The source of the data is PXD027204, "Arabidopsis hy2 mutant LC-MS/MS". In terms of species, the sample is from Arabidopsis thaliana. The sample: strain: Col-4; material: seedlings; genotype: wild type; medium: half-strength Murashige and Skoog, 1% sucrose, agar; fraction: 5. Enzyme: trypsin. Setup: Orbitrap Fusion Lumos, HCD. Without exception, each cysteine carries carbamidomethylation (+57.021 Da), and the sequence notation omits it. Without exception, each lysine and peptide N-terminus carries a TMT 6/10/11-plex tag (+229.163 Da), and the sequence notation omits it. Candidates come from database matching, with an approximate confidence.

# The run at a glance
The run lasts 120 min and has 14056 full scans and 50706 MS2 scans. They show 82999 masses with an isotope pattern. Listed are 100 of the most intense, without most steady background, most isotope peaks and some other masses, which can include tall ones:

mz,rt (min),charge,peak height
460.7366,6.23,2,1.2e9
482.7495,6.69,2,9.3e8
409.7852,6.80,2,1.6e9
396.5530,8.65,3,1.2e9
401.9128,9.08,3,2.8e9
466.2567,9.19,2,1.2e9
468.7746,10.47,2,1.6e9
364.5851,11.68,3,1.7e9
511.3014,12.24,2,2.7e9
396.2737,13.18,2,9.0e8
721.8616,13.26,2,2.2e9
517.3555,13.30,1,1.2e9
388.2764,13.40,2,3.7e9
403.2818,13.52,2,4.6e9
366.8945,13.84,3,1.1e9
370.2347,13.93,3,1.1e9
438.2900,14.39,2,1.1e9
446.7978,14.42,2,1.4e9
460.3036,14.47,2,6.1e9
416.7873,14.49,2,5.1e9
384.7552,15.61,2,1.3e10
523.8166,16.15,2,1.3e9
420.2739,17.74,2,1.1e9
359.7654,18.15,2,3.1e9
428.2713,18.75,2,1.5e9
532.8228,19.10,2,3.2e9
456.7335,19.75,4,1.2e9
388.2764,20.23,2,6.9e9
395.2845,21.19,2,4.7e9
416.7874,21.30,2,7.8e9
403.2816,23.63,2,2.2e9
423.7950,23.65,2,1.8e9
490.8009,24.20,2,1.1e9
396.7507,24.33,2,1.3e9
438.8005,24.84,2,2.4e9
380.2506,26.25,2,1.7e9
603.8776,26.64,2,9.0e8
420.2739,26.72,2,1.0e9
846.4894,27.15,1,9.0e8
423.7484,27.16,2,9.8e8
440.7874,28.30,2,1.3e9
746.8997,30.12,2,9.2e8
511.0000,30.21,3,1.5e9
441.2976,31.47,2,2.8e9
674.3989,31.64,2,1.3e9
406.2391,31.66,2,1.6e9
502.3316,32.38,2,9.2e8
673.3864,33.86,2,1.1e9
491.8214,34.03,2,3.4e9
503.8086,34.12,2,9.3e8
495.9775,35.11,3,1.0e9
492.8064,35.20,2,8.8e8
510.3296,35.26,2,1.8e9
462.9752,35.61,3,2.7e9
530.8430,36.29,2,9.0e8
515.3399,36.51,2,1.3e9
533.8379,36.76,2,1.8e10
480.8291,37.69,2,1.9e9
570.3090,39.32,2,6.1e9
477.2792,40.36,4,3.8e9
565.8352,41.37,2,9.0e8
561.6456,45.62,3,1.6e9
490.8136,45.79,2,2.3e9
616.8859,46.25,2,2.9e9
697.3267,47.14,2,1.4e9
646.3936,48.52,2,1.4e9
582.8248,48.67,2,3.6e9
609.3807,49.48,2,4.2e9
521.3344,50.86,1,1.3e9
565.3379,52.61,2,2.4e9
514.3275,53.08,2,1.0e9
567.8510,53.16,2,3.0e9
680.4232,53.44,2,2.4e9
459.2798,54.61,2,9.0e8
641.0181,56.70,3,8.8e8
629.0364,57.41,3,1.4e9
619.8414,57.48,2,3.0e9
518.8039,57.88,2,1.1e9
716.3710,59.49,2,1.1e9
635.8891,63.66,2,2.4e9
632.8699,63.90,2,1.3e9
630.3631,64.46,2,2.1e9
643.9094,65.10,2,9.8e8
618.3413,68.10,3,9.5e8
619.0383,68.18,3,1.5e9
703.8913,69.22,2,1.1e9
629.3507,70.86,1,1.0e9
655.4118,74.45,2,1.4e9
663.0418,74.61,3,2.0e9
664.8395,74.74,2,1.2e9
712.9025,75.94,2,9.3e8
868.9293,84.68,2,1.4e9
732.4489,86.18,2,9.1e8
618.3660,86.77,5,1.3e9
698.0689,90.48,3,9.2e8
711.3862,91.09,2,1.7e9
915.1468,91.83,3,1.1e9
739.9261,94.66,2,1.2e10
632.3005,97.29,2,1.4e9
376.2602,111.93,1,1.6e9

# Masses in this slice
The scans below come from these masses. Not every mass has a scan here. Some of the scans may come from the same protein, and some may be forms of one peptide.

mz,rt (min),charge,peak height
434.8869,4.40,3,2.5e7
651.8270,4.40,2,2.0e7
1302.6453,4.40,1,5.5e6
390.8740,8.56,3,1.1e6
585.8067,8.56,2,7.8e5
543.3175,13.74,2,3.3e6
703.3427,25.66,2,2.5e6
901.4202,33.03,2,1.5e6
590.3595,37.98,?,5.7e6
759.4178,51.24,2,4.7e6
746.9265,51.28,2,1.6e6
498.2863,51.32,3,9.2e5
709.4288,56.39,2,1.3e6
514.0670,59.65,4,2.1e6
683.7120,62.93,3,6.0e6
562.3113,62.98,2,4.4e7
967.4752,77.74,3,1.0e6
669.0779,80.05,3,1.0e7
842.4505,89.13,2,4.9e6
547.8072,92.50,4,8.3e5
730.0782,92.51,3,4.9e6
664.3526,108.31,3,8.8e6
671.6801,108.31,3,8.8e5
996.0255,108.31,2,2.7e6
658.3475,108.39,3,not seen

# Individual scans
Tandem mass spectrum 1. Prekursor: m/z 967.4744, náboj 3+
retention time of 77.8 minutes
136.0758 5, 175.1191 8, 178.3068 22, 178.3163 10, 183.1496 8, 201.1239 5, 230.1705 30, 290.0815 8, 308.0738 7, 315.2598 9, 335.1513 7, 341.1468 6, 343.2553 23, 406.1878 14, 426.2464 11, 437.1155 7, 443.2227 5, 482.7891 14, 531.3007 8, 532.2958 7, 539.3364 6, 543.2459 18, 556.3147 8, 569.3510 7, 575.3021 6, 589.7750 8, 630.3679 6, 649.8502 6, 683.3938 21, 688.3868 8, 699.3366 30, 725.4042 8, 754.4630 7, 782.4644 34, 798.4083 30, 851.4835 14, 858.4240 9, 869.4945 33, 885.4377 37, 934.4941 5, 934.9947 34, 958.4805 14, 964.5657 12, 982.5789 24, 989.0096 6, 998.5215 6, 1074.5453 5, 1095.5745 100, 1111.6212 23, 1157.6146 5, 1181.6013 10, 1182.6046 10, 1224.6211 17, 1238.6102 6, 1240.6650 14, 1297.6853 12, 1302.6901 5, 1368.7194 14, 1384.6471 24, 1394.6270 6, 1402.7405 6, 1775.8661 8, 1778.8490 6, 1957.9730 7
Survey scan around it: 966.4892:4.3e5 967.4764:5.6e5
Suggested sequence: unidentified
Some peaks fit a peptide that may have been co-isolated: LPENVSLEEGAM[+15.9949]CEPLSVGVHACR (3+), giving y1 175.1191, y2 335.1513, y3 406.1878, y4 543.2459, b3 569.3510, b4 683.3938, y6 699.3366, b5 782.4644, y7 798.4083, b6 869.4945, y8 885.4377, b7 982.5789, y9 998.5215, y10 1095.5745, b8 1111.6212, y11 1224.6211, b9 1240.6650, b10 1297.6853, b11 1368.7194, y12 1384.6471

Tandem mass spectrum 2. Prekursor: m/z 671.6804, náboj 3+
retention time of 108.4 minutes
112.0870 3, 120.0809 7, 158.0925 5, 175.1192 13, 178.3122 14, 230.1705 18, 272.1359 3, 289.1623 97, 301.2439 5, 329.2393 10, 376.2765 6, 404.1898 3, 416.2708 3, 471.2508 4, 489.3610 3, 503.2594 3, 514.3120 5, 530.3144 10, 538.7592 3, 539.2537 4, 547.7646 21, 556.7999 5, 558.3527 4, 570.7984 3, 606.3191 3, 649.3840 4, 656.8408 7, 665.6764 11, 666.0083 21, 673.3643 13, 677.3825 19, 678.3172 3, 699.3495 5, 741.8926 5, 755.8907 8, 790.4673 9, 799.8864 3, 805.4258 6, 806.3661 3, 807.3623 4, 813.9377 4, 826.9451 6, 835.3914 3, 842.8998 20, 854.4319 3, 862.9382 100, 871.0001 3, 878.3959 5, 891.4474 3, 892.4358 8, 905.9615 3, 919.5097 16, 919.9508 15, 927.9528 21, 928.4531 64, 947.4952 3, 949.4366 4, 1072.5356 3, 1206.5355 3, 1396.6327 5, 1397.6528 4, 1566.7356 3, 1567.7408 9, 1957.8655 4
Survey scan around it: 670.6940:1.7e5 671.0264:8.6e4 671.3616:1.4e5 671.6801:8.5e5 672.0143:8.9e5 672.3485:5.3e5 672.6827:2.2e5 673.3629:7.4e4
Suggested sequence: VSNFLEQAAEGLVDGGR plus a sodium ion in place of a proton (+21.982 Da), site not determined
Reliability: 90%
Protein: Cycloartenol-C-24-methyltransferase (SMT1, Q9LM02)
Labelled peaks:
y1	175.1192
y3	289.1623
y4	404.1898
y5	503.2594
y7	673.3643
y11	1072.5356
y16^2+	842.8998
b1	329.2393
b2	416.2708
b3	530.3144
b4	677.3825
b5	790.4673
y1-NH3	158.0925
y3-NH3	272.1359
y12-NH3	1206.5355
a1	301.2439
a4	649.3840
parent-H2O^3+	665.6764
parent-NH3^3+	666.0083
Imm-R-NH3	112.0870
Imm-F	120.0809
intact tag	230.1705

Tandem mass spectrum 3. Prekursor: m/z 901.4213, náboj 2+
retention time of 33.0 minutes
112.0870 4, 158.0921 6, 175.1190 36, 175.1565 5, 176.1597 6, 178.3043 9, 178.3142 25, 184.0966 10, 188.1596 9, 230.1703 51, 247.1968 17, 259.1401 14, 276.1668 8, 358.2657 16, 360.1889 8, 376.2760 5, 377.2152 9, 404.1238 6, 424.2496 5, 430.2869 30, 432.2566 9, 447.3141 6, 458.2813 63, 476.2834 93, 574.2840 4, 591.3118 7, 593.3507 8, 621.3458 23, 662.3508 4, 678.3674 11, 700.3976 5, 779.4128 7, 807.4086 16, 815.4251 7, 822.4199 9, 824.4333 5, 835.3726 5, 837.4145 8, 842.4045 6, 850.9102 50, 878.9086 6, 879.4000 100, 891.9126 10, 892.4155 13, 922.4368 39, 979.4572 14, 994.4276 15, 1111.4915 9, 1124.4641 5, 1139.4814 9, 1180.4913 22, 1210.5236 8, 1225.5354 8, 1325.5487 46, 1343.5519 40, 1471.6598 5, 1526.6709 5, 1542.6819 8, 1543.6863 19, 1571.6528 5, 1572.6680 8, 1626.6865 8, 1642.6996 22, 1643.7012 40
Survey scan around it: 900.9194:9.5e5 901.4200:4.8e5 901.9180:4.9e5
Suggested sequence: no reliable match

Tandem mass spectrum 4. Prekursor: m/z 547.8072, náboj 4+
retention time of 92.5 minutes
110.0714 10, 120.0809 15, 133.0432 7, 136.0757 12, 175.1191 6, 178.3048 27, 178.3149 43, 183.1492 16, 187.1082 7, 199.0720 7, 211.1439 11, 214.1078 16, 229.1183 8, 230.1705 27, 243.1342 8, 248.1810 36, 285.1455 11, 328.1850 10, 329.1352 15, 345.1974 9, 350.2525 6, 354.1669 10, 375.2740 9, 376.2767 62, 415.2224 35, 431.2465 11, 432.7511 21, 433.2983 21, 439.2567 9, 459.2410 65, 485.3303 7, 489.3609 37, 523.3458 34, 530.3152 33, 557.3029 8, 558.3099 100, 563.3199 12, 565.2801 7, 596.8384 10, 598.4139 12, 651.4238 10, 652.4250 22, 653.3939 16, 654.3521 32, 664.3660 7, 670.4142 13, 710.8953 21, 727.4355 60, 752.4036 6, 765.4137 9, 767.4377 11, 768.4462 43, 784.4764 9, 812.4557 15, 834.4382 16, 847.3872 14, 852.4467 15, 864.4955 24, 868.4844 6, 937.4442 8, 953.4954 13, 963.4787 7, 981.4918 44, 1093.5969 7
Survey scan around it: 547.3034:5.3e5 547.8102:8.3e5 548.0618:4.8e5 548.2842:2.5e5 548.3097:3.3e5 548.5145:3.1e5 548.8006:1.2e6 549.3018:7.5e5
Suggested sequence: DNVPLIDVTQHGFFK
Reliability: 90%
Protein: Large ribosomal subunit protein uL15y (RPL27AB, Q9LR33) (or a close relative)
Labelled peaks:
y1	376.2767
y2	523.3458
y3	670.4142
y4	727.4355
y5	864.4955
y5^2+	432.7511
y7	1093.5969
y8^2+	596.8384
y9^2+	654.3521
y10^2+	710.8953
y11^2+	767.4377
b1	345.1974
b2	459.2410
b3	558.3099
b5	768.4462
y3-NH3	653.3939
a2	431.2465
a3	530.3152
int(PL-CO)	183.1492
int(PL)	211.1439
int(ID)	229.1183
int(IDV)	328.1850
int(PLID)	439.2567
Imm-H	110.0714
Imm-F	120.0809
intact tag	230.1705

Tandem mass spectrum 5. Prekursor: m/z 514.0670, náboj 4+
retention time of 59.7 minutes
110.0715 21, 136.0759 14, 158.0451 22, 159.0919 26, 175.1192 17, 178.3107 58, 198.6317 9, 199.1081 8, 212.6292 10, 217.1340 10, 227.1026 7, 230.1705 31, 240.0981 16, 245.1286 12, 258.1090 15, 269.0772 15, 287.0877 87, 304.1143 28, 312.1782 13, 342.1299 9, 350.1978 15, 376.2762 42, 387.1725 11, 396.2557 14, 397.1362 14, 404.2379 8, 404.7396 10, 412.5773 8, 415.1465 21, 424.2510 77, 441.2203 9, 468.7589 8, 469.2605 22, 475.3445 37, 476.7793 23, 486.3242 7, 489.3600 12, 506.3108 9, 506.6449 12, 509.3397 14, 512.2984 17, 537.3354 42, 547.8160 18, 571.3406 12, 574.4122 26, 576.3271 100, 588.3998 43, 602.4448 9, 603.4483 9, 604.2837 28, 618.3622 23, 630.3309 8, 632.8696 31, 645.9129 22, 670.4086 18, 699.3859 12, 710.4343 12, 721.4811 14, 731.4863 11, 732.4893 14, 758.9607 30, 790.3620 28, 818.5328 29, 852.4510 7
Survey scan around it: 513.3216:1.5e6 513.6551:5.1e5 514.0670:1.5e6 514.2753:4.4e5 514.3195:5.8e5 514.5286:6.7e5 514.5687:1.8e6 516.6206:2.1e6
Suggested sequence: GHLPEN[+0.9840]KPFVVK
Reliability: 99%
Protein: Large ribosomal subunit protein uL15y (RPL27AB, Q9LR33) (or a close relative)
Labelled peaks:
y1	376.2762
y2	475.3445
y3	574.4122
y4	721.4811
y5	818.5328
y6^2+	588.3998
y7^2+	645.9129
y8^2+	710.4343
y9^2+	758.9607
y9^3+	506.3108
b2	424.2510
b2^2+	212.6292
b3	537.3354
b7^2+	618.3622
b7^3+	412.5773
a2	396.2557
a3	509.3397
int(PEN[+0.9840])	342.1299
int(PEN[+0.9840]K)	699.3859
Imm-H	110.0715
intact tag	230.1705
y9^3+ iso1	506.6449

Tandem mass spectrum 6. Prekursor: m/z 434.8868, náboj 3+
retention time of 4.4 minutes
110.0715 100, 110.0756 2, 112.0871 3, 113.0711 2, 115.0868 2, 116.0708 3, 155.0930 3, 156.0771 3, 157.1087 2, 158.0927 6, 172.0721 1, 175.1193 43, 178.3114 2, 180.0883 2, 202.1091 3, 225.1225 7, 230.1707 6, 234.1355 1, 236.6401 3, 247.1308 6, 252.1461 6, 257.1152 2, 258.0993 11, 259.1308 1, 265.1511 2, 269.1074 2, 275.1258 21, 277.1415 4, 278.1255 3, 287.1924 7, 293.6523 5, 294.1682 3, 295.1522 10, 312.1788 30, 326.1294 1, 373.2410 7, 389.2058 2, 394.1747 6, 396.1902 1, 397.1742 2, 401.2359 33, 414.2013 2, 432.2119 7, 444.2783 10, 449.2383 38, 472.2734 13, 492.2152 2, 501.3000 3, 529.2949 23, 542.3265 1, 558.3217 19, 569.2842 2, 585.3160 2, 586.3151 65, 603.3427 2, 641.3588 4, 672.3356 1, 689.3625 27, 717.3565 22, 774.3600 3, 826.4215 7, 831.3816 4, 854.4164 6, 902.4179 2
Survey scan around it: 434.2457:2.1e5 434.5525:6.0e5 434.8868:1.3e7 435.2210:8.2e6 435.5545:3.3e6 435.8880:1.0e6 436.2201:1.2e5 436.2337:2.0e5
Suggested sequence: GNAGGMHHHR
Reliability: 99%
Protein: Large ribosomal subunit protein uL15y (RPL27AB, Q9LR33) (or a close relative)
Labelled peaks:
y1	175.1193
y2	312.1788
y3	449.2383
y3^2+	225.1225
y4^2+	293.6523
y6	774.3600
y7	831.3816
y8	902.4179
b1	287.1924
b2	401.2359
b3	472.2734
b4	529.2949
b5	586.3151
b6	717.3565
b7	854.4164
y1-H2O	157.1087
y1-NH3	158.0927
y2-H2O	294.1682
y2-NH3	295.1522
y3-NH3	432.2119
b5-NH3	569.2842
a2	373.2410
a3	444.2783
a4	501.3000
a5	558.3217
a6	689.3625
a7	826.4215
int(HH-CO)	247.1308
int(MH)	269.1074
int(HH)	275.1258
int(GMH)	326.1294
Imm-H	110.0715
Imm-R-NH3	112.0871
intact tag	230.1707

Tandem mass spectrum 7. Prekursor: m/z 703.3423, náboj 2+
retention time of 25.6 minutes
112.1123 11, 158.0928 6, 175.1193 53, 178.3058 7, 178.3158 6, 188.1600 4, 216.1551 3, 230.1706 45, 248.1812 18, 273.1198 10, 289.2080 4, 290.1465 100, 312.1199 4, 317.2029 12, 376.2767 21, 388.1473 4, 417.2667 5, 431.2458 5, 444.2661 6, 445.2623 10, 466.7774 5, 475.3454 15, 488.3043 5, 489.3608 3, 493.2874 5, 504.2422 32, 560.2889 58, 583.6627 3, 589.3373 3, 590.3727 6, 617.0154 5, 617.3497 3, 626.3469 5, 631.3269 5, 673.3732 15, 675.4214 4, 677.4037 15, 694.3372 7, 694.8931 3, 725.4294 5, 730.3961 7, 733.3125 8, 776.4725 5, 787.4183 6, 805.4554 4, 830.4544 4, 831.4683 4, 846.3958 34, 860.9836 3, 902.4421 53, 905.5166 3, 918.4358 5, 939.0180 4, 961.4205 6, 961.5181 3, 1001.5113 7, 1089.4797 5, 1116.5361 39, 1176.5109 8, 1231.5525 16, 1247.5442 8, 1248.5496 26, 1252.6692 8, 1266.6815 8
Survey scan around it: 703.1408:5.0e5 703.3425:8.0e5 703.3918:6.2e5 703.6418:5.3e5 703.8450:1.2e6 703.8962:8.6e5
Suggested sequence: SQDLGGDVDDR
Reliability: 99%
Protein: Proteasome activator subunit 4 (PA200, F4JC97)
Labelled peaks:
y1	175.1193
y2	290.1465
y4	504.2422
y7	733.3125
y8	846.3958
y9	961.4205
y10	1089.4797
b1	317.2029
b2	445.2623
b3	560.2889
b4	673.3732
b5	730.3961
b6	787.4183
b7	902.4421
b8	1001.5113
b9	1116.5361
y1-NH3	158.0928
y2-NH3	273.1198
y3-NH3	388.1473
a1	289.2080
a2	417.2667
parent-H2O^2+	694.3372
intact tag	230.1706

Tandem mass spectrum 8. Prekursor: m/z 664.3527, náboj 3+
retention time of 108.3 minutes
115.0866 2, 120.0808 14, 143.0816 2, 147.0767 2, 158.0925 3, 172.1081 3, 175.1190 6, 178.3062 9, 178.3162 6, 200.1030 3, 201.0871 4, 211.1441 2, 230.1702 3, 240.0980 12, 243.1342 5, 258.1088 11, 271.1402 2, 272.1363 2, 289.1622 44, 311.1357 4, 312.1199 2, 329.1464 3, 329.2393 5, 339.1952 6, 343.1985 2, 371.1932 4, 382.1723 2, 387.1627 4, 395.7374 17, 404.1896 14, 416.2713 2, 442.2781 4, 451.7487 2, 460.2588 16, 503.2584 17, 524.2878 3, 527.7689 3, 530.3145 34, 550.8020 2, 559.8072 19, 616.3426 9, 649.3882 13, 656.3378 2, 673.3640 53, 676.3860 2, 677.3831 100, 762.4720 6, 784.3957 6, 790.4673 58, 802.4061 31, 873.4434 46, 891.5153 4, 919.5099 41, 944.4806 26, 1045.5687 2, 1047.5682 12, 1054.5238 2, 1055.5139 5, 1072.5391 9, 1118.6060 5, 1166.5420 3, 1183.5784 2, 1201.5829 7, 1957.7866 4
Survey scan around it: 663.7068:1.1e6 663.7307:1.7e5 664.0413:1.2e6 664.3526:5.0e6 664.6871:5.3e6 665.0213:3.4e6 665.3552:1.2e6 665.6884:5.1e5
Relative to scan 2, the neutral mass is about 21.98 Da lighter. The peaks in common include that scan's b4, b5, y1, y3, y4, y5, y7 and y11.
Suggested sequence: VSNFLEQAAEGLVDGGR
Reliability: 99%
Protein: Cycloartenol-C-24-methyltransferase (SMT1, Q9LM02)
Labelled peaks:
y1	175.1190
y3	289.1622
y4	404.1896
y5	503.2584
y6	616.3426
y7	673.3640
y8	802.4061
y9	873.4434
y10	944.4806
y11	1072.5391
y12	1201.5829
b1	329.2393
b2	416.2713
b3	530.3145
b4	677.3831
b5	790.4673
b6	919.5099
b7	1047.5682
b8	1118.6060
y1-NH3	158.0925
y3-NH3	272.1363
y4-NH3	387.1627
y7-NH3	656.3378
y8-H2O	784.3957
y11-H2O	1054.5238
y11-NH3	1055.5139
y11-H2O^2+	527.7689
y12-H2O	1183.5784
a4	649.3882
a5	762.4720
a6	891.5153
int(AA-CO)	115.0866
int(AA)	143.0816
int(QA-CO)	172.1081
int(QA)	200.1030
int(AE)	201.0871
int(EQ-H2O)	240.0980
int(LE)	243.1342
int(EQ)	258.1088
int(QAA)	271.1402
int(EQA-H2O)	311.1357
int(EQA)	329.1464
int(LEQ)	371.1932
Imm-F	120.0808
intact tag	230.1702

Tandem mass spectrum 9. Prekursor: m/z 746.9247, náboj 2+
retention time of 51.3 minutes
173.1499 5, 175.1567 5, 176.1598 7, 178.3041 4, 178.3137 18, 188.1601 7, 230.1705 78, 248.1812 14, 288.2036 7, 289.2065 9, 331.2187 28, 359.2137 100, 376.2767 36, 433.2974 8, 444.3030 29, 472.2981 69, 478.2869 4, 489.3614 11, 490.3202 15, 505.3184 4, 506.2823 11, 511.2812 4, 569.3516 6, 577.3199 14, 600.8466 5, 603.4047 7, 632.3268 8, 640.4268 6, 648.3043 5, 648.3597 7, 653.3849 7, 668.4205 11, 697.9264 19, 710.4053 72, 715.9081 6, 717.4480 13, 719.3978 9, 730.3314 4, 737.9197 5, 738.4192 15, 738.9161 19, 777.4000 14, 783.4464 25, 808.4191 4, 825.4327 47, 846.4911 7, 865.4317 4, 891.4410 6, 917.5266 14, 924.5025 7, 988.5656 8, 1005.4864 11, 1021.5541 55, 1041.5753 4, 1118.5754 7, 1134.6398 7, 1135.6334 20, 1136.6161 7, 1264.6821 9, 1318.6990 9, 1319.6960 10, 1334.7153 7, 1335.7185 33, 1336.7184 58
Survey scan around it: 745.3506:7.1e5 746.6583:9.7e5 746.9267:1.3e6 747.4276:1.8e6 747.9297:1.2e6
Suggested sequence: EIPVN[+0.9840]GYGGK
Reliability: 99%
Protein: Proteasome activator subunit 4 (PA200, F4JC97)
Labelled peaks:
y1	376.2767
y2	433.2974
y3	490.3202
y4	653.3849
y5	710.4053
y6	825.4327
y7	924.5025
y8	1021.5541
y8^2+	511.2812
y9	1134.6398
b1	359.2137
b2	472.2981
b3	569.3516
b4	668.4205
b5	783.4464
a1	331.2187
a2	444.3030
a4	640.4268
parent-H2O^2+	737.9197
parent-NH3^2+	738.4192
intact tag	230.1705
parent-NH3^2+ iso1	738.9161

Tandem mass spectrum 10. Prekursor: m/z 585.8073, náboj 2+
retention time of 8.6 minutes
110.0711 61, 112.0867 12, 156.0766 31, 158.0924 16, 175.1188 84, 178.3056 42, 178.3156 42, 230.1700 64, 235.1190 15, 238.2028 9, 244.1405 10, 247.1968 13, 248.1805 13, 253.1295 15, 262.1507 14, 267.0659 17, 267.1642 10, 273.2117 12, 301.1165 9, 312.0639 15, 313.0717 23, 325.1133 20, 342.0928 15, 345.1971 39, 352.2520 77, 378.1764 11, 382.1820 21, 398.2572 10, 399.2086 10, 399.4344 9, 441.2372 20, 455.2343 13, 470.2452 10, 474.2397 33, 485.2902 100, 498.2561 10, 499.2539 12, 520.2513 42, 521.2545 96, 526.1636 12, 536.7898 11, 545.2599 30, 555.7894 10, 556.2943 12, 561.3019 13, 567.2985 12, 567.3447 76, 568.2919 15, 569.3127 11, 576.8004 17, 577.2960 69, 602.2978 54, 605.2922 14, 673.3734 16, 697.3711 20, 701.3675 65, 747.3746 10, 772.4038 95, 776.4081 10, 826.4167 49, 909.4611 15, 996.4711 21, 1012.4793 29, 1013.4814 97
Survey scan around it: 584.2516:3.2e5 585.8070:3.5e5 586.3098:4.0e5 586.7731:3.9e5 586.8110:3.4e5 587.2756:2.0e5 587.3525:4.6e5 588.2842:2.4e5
Suggested sequence: DEQVAHSR
Reliability: 99%
Protein: Proteasome activator subunit 4 (PA200, F4JC97)
Labelled peaks:
y1	175.1188
y2	262.1507
y3	399.2086
y4	470.2452
y5	569.3127
y6	697.3711
y7	826.4167
b1	345.1971
b2	474.2397
b3	602.2978
b4	701.3675
b5	772.4038
b6	909.4611
b6^2+	455.2343
y1-NH3	158.0924
y2-H2O	244.1405
y3-NH3	382.1820
a4	673.3734
parent-H2O^2+	576.8004
parent-NH3^2+	577.2960
Imm-H	110.0711
Imm-R-NH3	112.0867
intact tag	230.1700

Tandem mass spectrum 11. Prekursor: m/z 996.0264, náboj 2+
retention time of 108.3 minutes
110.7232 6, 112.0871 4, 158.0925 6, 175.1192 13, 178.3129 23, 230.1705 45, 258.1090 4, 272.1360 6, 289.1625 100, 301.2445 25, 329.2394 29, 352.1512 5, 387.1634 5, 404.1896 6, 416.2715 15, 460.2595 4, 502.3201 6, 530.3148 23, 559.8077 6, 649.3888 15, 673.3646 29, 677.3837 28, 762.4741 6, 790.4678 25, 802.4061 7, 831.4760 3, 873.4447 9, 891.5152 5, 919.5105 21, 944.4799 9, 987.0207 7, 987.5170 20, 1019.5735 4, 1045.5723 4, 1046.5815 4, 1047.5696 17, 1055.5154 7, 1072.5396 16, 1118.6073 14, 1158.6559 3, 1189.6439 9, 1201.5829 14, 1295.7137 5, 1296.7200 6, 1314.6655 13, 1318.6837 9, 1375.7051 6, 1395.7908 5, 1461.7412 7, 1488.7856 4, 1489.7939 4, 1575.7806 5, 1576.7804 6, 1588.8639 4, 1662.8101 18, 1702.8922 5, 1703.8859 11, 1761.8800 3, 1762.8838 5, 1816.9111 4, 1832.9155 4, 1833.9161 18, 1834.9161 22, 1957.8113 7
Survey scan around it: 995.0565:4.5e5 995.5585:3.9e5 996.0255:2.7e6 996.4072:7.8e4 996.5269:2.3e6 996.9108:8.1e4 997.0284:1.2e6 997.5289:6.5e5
The same neutral mass as scan 8, at another charge and at about the same time. Shared peaks include that scan's y3, y4, y7, y8, y9, y10, y11 and y12.
Suggested sequence: VSNFLEQAAEGLVDGGR
Reliability: 99%
Protein: Cycloartenol-C-24-methyltransferase (SMT1, Q9LM02)
Labelled peaks:
y1	175.1192
y3	289.1625
y4	404.1896
y7	673.3646
y8	802.4061
y9	873.4447
y10	944.4799
y11	1072.5396
y12	1201.5829
y13	1314.6655
y14	1461.7412
y15	1575.7806
y16	1662.8101
b1	329.2394
b2	416.2715
b3	530.3148
b4	677.3837
b5	790.4678
b6	919.5105
b7	1047.5696
b8	1118.6073
b9	1189.6439
b10	1318.6837
b11	1375.7051
b12	1488.7856
b14	1702.8922
y1-NH3	158.0925
y3-NH3	272.1360
y4-NH3	387.1634
y11-NH3	1055.5154
a1	301.2445
a3	502.3201
a4	649.3888
a5	762.4741
a6	891.5152
a7	1019.5735
parent-H2O^2+	987.0207
parent-NH3^2+	987.5170
int(EQ)	258.1090
Imm-R-NH3	112.0871
intact tag	230.1705
b12 iso1	1489.7939
y15 iso1	1576.7804

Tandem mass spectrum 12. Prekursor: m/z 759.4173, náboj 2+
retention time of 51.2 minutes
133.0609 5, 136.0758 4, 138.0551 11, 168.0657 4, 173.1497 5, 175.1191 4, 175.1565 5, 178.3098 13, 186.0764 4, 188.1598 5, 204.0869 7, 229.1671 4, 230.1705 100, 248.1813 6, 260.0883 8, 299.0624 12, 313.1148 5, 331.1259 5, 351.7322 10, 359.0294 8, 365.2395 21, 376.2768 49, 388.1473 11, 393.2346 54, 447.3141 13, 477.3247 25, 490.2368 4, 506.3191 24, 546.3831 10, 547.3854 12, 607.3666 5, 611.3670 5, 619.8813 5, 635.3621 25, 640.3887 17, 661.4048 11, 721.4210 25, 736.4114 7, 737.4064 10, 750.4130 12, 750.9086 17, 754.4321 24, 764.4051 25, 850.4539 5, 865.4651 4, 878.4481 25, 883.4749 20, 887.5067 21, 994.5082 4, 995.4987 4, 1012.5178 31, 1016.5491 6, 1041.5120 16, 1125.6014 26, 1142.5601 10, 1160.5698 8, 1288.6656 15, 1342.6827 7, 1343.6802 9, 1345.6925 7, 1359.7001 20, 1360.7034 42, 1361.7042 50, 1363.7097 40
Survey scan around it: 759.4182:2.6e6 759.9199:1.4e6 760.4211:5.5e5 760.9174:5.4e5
Suggested sequence: YIEENYTK
Reliability: 99%
Protein: hypothetical protein (AT9943_LOCUS21925, A0A7G2FFF3)
Labelled peaks:
y1	376.2768
y2	477.3247
y3	640.3887
y4	754.4321
y5	883.4749
y6	1012.5178
y7	1125.6014
b1	393.2346
b2	506.3191
b3	635.3621
b4	764.4051
b5	878.4481
b6	1041.5120
b7	1142.5601
y4-NH3	737.4064
y5-H2O	865.4651
y6-H2O	994.5082
y6-NH3	995.4987
a1	365.2395
a3	607.3666
a4	736.4114
a5	850.4539
parent-H2O^2+	750.4130
parent-NH3^2+	750.9086
Imm-Y	136.0758
intact tag	230.1705

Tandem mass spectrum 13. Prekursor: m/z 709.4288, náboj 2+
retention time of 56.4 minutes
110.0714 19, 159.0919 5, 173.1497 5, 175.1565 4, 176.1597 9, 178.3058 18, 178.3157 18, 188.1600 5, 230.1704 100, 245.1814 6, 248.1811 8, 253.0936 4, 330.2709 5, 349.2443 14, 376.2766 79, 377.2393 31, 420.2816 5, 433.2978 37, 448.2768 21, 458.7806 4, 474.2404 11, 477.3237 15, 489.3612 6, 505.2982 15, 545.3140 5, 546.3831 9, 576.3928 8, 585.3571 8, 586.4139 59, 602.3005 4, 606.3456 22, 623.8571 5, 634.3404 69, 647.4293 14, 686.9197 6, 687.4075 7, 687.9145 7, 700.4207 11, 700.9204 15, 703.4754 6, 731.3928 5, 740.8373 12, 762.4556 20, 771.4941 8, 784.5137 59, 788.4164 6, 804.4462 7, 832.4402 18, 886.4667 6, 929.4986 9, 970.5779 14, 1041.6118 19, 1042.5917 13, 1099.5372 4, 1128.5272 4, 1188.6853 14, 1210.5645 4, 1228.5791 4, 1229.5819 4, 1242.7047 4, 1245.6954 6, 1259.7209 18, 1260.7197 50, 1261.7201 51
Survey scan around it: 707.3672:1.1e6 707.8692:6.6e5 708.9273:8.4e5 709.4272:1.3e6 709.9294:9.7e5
Suggested sequence: FAGEPTPIK
Reliability: 99%
Protein: Proteasome activator subunit 4 (PA200, F4JC97)
Labelled peaks:
y1	376.2766
y2	489.3612
y3	586.4139
y5	784.5137
y7	970.5779
y8	1041.6118
b1	377.2393
b2	448.2768
b3	505.2982
b4	634.3404
b5	731.3928
b6	832.4402
b7	929.4986
a1	349.2443
a2	420.2816
a4	606.3456
a6	804.4462
parent-H2O^2+	700.4207
parent-NH3^2+	700.9204
intact tag	230.1704

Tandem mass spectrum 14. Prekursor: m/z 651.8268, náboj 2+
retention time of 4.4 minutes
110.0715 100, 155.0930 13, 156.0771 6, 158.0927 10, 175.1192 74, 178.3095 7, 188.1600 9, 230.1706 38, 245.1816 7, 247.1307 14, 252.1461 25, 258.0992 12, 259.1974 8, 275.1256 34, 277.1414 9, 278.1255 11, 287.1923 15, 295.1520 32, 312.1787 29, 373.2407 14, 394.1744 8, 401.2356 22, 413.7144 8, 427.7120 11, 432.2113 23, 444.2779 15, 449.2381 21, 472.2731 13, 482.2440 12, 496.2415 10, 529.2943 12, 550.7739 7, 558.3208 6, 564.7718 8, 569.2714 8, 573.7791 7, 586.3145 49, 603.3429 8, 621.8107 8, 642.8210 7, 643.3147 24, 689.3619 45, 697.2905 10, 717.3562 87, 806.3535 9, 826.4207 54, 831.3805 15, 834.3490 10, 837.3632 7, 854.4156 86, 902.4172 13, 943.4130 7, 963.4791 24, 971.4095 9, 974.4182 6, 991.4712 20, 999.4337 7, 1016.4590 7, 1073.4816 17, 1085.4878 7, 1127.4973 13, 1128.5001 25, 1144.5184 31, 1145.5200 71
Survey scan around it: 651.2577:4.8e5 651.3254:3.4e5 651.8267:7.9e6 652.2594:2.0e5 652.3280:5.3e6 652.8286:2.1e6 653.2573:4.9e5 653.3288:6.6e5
The same neutral mass as scan 6, in a different charge state and at about the same time. Recurring here: scan 6's b5, b6, b7, y1, y2, y3, y7 and y8.
Suggested sequence: GNAGGMHHHR
Reliability: 99%
Protein: Large ribosomal subunit protein uL15y (RPL27AB, Q9LR33) (or a close relative)
Labelled peaks:
y1	175.1192
y2	312.1787
y3	449.2381
y7	831.3805
y8	902.4172
y9	1016.4590
b1	287.1923
b2	401.2356
b3	472.2731
b4	529.2943
b5	586.3145
b6	717.3562
b7	854.4156
b7^2+	427.7120
b8	991.4712
b8^2+	496.2415
b9^2+	564.7718
y1-NH3	158.0927
y2-NH3	295.1520
y3-NH3	432.2113
y4-NH3	569.2714
y9-NH3	999.4337
a1	259.1974
a2	373.2407
a3	444.2779
a5	558.3208
a6	689.3619
a7	826.4207
a8	963.4791
parent-H2O^2+	642.8210
parent-NH3^2+	643.3147
int(HH-CO)	247.1307
int(HH)	275.1256
Imm-H	110.0715
intact tag	230.1706

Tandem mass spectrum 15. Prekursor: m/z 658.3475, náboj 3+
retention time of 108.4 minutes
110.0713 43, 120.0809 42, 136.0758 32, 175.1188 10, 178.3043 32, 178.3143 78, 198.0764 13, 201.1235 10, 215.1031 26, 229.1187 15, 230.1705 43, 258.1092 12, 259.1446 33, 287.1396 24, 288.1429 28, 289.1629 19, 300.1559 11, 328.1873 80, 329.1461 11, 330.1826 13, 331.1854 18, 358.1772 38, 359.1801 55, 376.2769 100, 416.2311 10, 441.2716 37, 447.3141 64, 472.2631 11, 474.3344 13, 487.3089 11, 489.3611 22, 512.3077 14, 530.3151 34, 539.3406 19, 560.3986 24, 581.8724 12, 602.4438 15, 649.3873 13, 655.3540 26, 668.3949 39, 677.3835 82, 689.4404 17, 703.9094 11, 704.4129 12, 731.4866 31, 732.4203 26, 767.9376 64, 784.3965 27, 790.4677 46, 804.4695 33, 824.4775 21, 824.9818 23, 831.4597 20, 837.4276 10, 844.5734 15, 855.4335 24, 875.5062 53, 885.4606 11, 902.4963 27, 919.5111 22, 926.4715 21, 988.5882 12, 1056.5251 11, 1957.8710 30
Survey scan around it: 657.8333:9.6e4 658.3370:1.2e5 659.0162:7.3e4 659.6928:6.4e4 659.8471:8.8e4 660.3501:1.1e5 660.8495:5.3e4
Relative to scan 8, the neutral mass is about 18.02 Da lighter. Shared peaks include scan 8's b3, b4, b5, b6, y1 and y3. Moved by the same mass: scan 8's y7 to 655.3540, y8 to 784.3965, y9 to 855.4335, y10 to 926.4715.
Suggested sequence: VSNFLEQAAEGLVD[-18.0106]GGR
Reliability: 85%
Not ruled out: another sequence or form, 15%
Protein: Cycloartenol-C-24-methyltransferase (SMT1, Q9LM02)
Labelled peaks:
y1	175.1188
y3	289.1629
y7	655.3540
y8	784.3965
y9	855.4335
y10	926.4715
b3	530.3151
b4	677.3835
b5	790.4677
b6	919.5111
y9-H2O	837.4276
b3-H2O	512.3077
a4	649.3873
int(AEG)	258.1092
int(EGL)	300.1559
int(EQA)	329.1461
Imm-F	120.0809
intact tag	230.1705

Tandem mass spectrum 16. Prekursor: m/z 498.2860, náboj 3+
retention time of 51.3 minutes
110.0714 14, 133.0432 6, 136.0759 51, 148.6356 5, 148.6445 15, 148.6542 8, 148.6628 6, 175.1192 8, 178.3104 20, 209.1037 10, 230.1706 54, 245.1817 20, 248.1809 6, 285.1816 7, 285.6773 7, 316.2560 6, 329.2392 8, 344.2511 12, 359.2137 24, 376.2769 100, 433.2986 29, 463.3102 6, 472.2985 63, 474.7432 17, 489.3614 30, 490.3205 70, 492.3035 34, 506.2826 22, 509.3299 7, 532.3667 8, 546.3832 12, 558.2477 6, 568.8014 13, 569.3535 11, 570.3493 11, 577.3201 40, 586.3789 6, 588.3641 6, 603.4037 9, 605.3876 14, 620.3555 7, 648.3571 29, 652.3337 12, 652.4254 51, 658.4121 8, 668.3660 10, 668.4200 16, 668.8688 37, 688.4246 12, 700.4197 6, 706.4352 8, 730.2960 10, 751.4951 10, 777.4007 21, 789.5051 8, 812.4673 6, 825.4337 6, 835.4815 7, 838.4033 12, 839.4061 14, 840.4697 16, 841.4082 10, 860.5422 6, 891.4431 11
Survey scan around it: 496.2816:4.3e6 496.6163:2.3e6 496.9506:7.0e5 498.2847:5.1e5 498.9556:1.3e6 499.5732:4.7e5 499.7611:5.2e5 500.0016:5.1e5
The same neutral mass as scan 9, at another charge and at about the same time. Recurring here: that scan's b1, b2, b3, b4, y1, y2, y3 and y6.
Suggested sequence: EIPVN[+0.9840]GYGGK
Reliability: 98%
Protein: Proteasome activator subunit 4 (PA200, F4JC97)
Labelled peaks:
y1	376.2769
y2	433.2986
y3	490.3205
y6	825.4337
b1	359.2137
b2	472.2985
b3	569.3535
b4	668.4200
b6	840.4697
Imm-Y	136.0759
intact tag	230.1706

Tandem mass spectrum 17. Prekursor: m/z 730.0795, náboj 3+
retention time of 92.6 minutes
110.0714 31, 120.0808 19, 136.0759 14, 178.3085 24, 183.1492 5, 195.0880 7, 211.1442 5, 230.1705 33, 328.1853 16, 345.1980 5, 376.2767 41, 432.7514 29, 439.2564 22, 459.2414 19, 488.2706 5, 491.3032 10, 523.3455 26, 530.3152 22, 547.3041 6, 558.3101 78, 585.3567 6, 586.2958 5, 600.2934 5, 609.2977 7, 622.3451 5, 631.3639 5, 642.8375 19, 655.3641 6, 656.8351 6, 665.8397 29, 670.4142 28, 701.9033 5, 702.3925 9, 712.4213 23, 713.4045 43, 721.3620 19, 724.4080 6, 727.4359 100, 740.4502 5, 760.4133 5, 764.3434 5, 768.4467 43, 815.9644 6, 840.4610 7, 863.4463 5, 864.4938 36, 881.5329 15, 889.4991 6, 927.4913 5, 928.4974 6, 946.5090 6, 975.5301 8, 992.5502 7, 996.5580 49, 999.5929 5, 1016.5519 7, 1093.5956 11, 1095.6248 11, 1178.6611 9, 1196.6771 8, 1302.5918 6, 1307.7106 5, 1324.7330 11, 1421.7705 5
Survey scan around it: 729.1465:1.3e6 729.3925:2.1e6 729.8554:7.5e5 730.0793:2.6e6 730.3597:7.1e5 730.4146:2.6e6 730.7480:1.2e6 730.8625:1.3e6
Same neutral mass as scan 4, in a different charge state and at about the same time. The peaks in common include that scan's b5, y1, y2, y3, y4, y5, y5^2+ and y7.
Suggested sequence: DNVPLIDVTQHGFFK
Reliability: 99%
Protein: Large ribosomal subunit protein uL15y (RPL27AB, Q9LR33) (or a close relative)
Labelled peaks:
y1	376.2767
y2	523.3455
y3	670.4142
y4	727.4359
y5	864.4938
y5^2+	432.7514
y6	992.5502
y7	1093.5956
y7^2+	547.3041
y12^2+	815.9644
b1	345.1980
b2	459.2414
b3	558.3101
b4	655.3641
b5	768.4467
b6	881.5329
b7	996.5580
b8	1095.6248
b9	1196.6771
b10	1324.7330
y6-NH3	975.5301
y6-NH3^2+	488.2706
b9-H2O	1178.6611
a3	530.3152
a5	740.4502
parent-NH3^3+	724.4080
int(PL-CO)	183.1492
int(HG)	195.0880
int(PL)	211.1442
int(IDV)	328.1853
int(PLID)	439.2564
Imm-H	110.0714
Imm-F	120.0808
intact tag	230.1705

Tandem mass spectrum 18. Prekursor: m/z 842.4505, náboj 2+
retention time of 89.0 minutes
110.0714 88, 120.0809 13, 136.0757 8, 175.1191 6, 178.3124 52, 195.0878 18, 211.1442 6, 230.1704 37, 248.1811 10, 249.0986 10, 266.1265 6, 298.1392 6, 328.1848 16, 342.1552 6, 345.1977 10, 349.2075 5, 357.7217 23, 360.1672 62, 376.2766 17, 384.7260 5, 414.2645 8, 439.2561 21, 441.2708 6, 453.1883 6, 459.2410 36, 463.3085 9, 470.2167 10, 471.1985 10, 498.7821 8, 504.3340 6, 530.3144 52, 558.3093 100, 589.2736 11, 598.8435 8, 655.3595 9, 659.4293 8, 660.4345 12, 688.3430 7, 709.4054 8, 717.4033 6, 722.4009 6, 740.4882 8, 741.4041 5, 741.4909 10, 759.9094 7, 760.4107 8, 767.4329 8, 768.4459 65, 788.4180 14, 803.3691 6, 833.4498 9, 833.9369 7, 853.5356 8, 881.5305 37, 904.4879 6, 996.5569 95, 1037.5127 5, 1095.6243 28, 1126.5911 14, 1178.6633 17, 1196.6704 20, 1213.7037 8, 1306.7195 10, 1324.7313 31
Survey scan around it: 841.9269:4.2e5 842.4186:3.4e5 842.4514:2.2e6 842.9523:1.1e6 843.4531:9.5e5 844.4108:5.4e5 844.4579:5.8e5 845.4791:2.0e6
Against scan 4, this peptide measures about 504.31 Da lighter. Shared peaks include scan 4's b1, b2, b3 and b5. Moved by the same mass: scan 4's y7 to 589.2736 (y5 here).
Suggested sequence: DNVPLIDVTQHGF
Reliability: 99%
Protein: Large ribosomal subunit protein uL15y (RPL27AB, Q9LR33) (or a close relative)
Labelled peaks:
y3	360.1672
y5	589.2736
y6	688.3430
y7	803.3691
y10	1126.5911
b1	345.1977
b2	459.2410
b3	558.3093
b4	655.3595
b5	768.4459
b6	881.5305
b7	996.5569
b8	1095.6243
b9	1196.6704
b10	1324.7313
b12^2+	759.9094
y3-H2O	342.1552
y4-H2O	470.2167
y4-NH3	471.1985
b9-H2O	1178.6633
b10-H2O	1306.7195
b11-H2O^2+	722.4009
a3	530.3144
a6	853.5356
parent-H2O^2+	833.4498
parent-NH3^2+	833.9369
int(HG)	195.0878
int(PL)	211.1442
int(QH)	266.1265
int(IDV)	328.1848
int(PLID)	439.2561
int(LIDV)	441.2708
Imm-H	110.0714
Imm-F	120.0809
intact tag	230.1704
b12^2+ iso1	760.4107

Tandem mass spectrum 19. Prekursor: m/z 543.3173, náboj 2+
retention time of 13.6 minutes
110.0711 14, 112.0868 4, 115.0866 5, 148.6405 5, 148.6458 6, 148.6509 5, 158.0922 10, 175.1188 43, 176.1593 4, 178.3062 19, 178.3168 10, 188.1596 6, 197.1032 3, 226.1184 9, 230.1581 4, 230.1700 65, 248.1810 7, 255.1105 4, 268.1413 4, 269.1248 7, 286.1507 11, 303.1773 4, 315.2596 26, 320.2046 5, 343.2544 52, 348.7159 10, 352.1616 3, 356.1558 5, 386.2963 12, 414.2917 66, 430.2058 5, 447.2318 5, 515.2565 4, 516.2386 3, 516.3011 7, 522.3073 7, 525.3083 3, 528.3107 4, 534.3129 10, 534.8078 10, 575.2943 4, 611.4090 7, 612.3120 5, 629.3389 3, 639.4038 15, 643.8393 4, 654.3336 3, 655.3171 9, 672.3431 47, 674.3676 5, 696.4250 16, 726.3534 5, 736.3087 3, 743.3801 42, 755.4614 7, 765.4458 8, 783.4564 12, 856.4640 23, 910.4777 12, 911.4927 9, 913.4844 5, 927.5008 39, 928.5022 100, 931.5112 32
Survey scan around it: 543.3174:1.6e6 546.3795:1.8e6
Suggested sequence: LAPQGSQR
Reliability: 99%
Protein: Cycloartenol-C-24-methyltransferase (SMT1, Q9LM02)
Labelled peaks:
y1	175.1188
y2	303.1773
y4	447.2318
y5	575.2943
y6	672.3431
y7	743.3801
b1	343.2544
b2	414.2917
b4	639.4038
b5	696.4250
b6	783.4564
y1-NH3	158.0922
y2-NH3	286.1507
y4-NH3	430.2058
y6-H2O	654.3336
y6-NH3	655.3171
y7-NH3	726.3534
b6-H2O	765.4458
a1	315.2596
a2	386.2963
a4	611.4090
a6	755.4614
parent-H2O^2+	534.3129
parent-NH3^2+	534.8078
int(PQ)	226.1184
Imm-R-NH3	112.0868
intact tag	230.1700

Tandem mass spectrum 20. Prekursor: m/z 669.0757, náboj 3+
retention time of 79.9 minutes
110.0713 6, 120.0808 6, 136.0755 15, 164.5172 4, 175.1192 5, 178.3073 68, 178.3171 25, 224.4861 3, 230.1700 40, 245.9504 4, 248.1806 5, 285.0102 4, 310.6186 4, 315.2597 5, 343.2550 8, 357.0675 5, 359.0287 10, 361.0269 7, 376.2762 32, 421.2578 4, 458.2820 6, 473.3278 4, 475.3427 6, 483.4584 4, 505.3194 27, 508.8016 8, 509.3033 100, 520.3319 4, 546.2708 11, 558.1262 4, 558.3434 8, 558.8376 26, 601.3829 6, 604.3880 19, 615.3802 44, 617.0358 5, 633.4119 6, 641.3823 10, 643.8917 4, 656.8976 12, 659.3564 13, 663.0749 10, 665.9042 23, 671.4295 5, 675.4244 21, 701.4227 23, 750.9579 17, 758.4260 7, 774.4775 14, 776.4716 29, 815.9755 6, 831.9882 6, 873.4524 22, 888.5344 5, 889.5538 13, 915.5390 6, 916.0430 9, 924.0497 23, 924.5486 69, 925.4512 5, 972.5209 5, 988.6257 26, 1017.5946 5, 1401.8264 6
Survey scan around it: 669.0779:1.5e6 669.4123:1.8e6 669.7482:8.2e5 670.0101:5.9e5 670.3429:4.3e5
Suggested sequence: IDKSDVLTAVEK
Reliability: 99%
Protein: Cycloartenol-C-24-methyltransferase (SMT1, Q9LM02)
Labelled peaks:
y1	376.2762
y2	505.3194
y3	604.3880
y4	675.4244
y5	776.4716
y6	889.5538
y7	988.6257
y10^2+	774.4775
y11^2+	831.9882
b1	343.2550
b2	458.2820
b5	1017.5946
b5^2+	509.3033
b6^2+	558.8376
b7^2+	615.3802
b8^2+	665.9042
b9	1401.8264
b9^2+	701.4227
b10^2+	750.9579
b8-H2O^2+	656.8976
a1	315.2597
parent-H2O^3+	663.0749
intact tag	230.1700

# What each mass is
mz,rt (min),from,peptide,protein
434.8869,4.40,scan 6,GNAGGMHHHR,RPL27AB (or a close relative)
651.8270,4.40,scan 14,GNAGGMHHHR,RPL27AB (or a close relative)
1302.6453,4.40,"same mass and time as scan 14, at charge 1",GNAGGMHHHR,RPL27AB (or a close relative)
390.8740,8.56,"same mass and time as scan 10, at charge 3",DEQVAHSR,PA200
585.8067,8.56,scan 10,DEQVAHSR,PA200
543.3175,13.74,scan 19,LAPQGSQR,SMT1
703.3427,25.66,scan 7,SQDLGGDVDDR,PA200
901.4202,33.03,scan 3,unlabelled,-
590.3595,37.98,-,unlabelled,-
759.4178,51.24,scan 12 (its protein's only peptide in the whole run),YIEENYTK,hypothetical protein (A0A7G2FFF3) (rests on one peptide)
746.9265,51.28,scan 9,EIPVN[+0.9840]GYGGK,PA200
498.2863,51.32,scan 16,EIPVN[+0.9840]GYGGK,PA200
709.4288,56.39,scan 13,FAGEPTPIK,PA200
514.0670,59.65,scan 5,GHLPEN[+0.9840]KPFVVK,RPL27AB (or a close relative)
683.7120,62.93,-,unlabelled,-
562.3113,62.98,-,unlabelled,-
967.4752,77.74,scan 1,unlabelled,-
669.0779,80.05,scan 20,IDKSDVLTAVEK,SMT1
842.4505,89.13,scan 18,DNVPLIDVTQHGF,RPL27AB (or a close relative)
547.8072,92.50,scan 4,DNVPLIDVTQHGFFK,RPL27AB (or a close relative)
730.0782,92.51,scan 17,DNVPLIDVTQHGFFK,RPL27AB (or a close relative)
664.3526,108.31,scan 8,VSNFLEQAAEGLVDGGR,SMT1
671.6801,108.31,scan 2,VSNFLEQAAEGLVDGGR with a sodium ion in place of a proton (+21.982 Da); the site is not settled,SMT1
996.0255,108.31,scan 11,VSNFLEQAAEGLVDGGR,SMT1
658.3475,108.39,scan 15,VSNFLEQAAEGLVD[-18.0106]GGR,SMT1

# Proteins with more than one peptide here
- Scans 2, 8, 11, 15, 19 and 20: 3 peptides of Cycloartenol-C-24-methyltransferase (SMT1, Q9LM02). These scans cover residues 11-22 and 296-320 of its 336 residues.
- Scans 4, 5, 6, 14, 17 and 18: 4 peptides of Large ribosomal subunit protein uL15y (RPL27AB, Q9LR33). These scans cover residues 33-42, 93-107 and 112-123 of its 146 residues. Each could also come from a close relative.
- Scans 7, 9, 10, 13 and 16: 4 peptides of Proteasome activator subunit 4 (PA200, F4JC97). These scans cover residues 453-463, 637-646, 758-765 and 1759-1767 of its 1811 residues.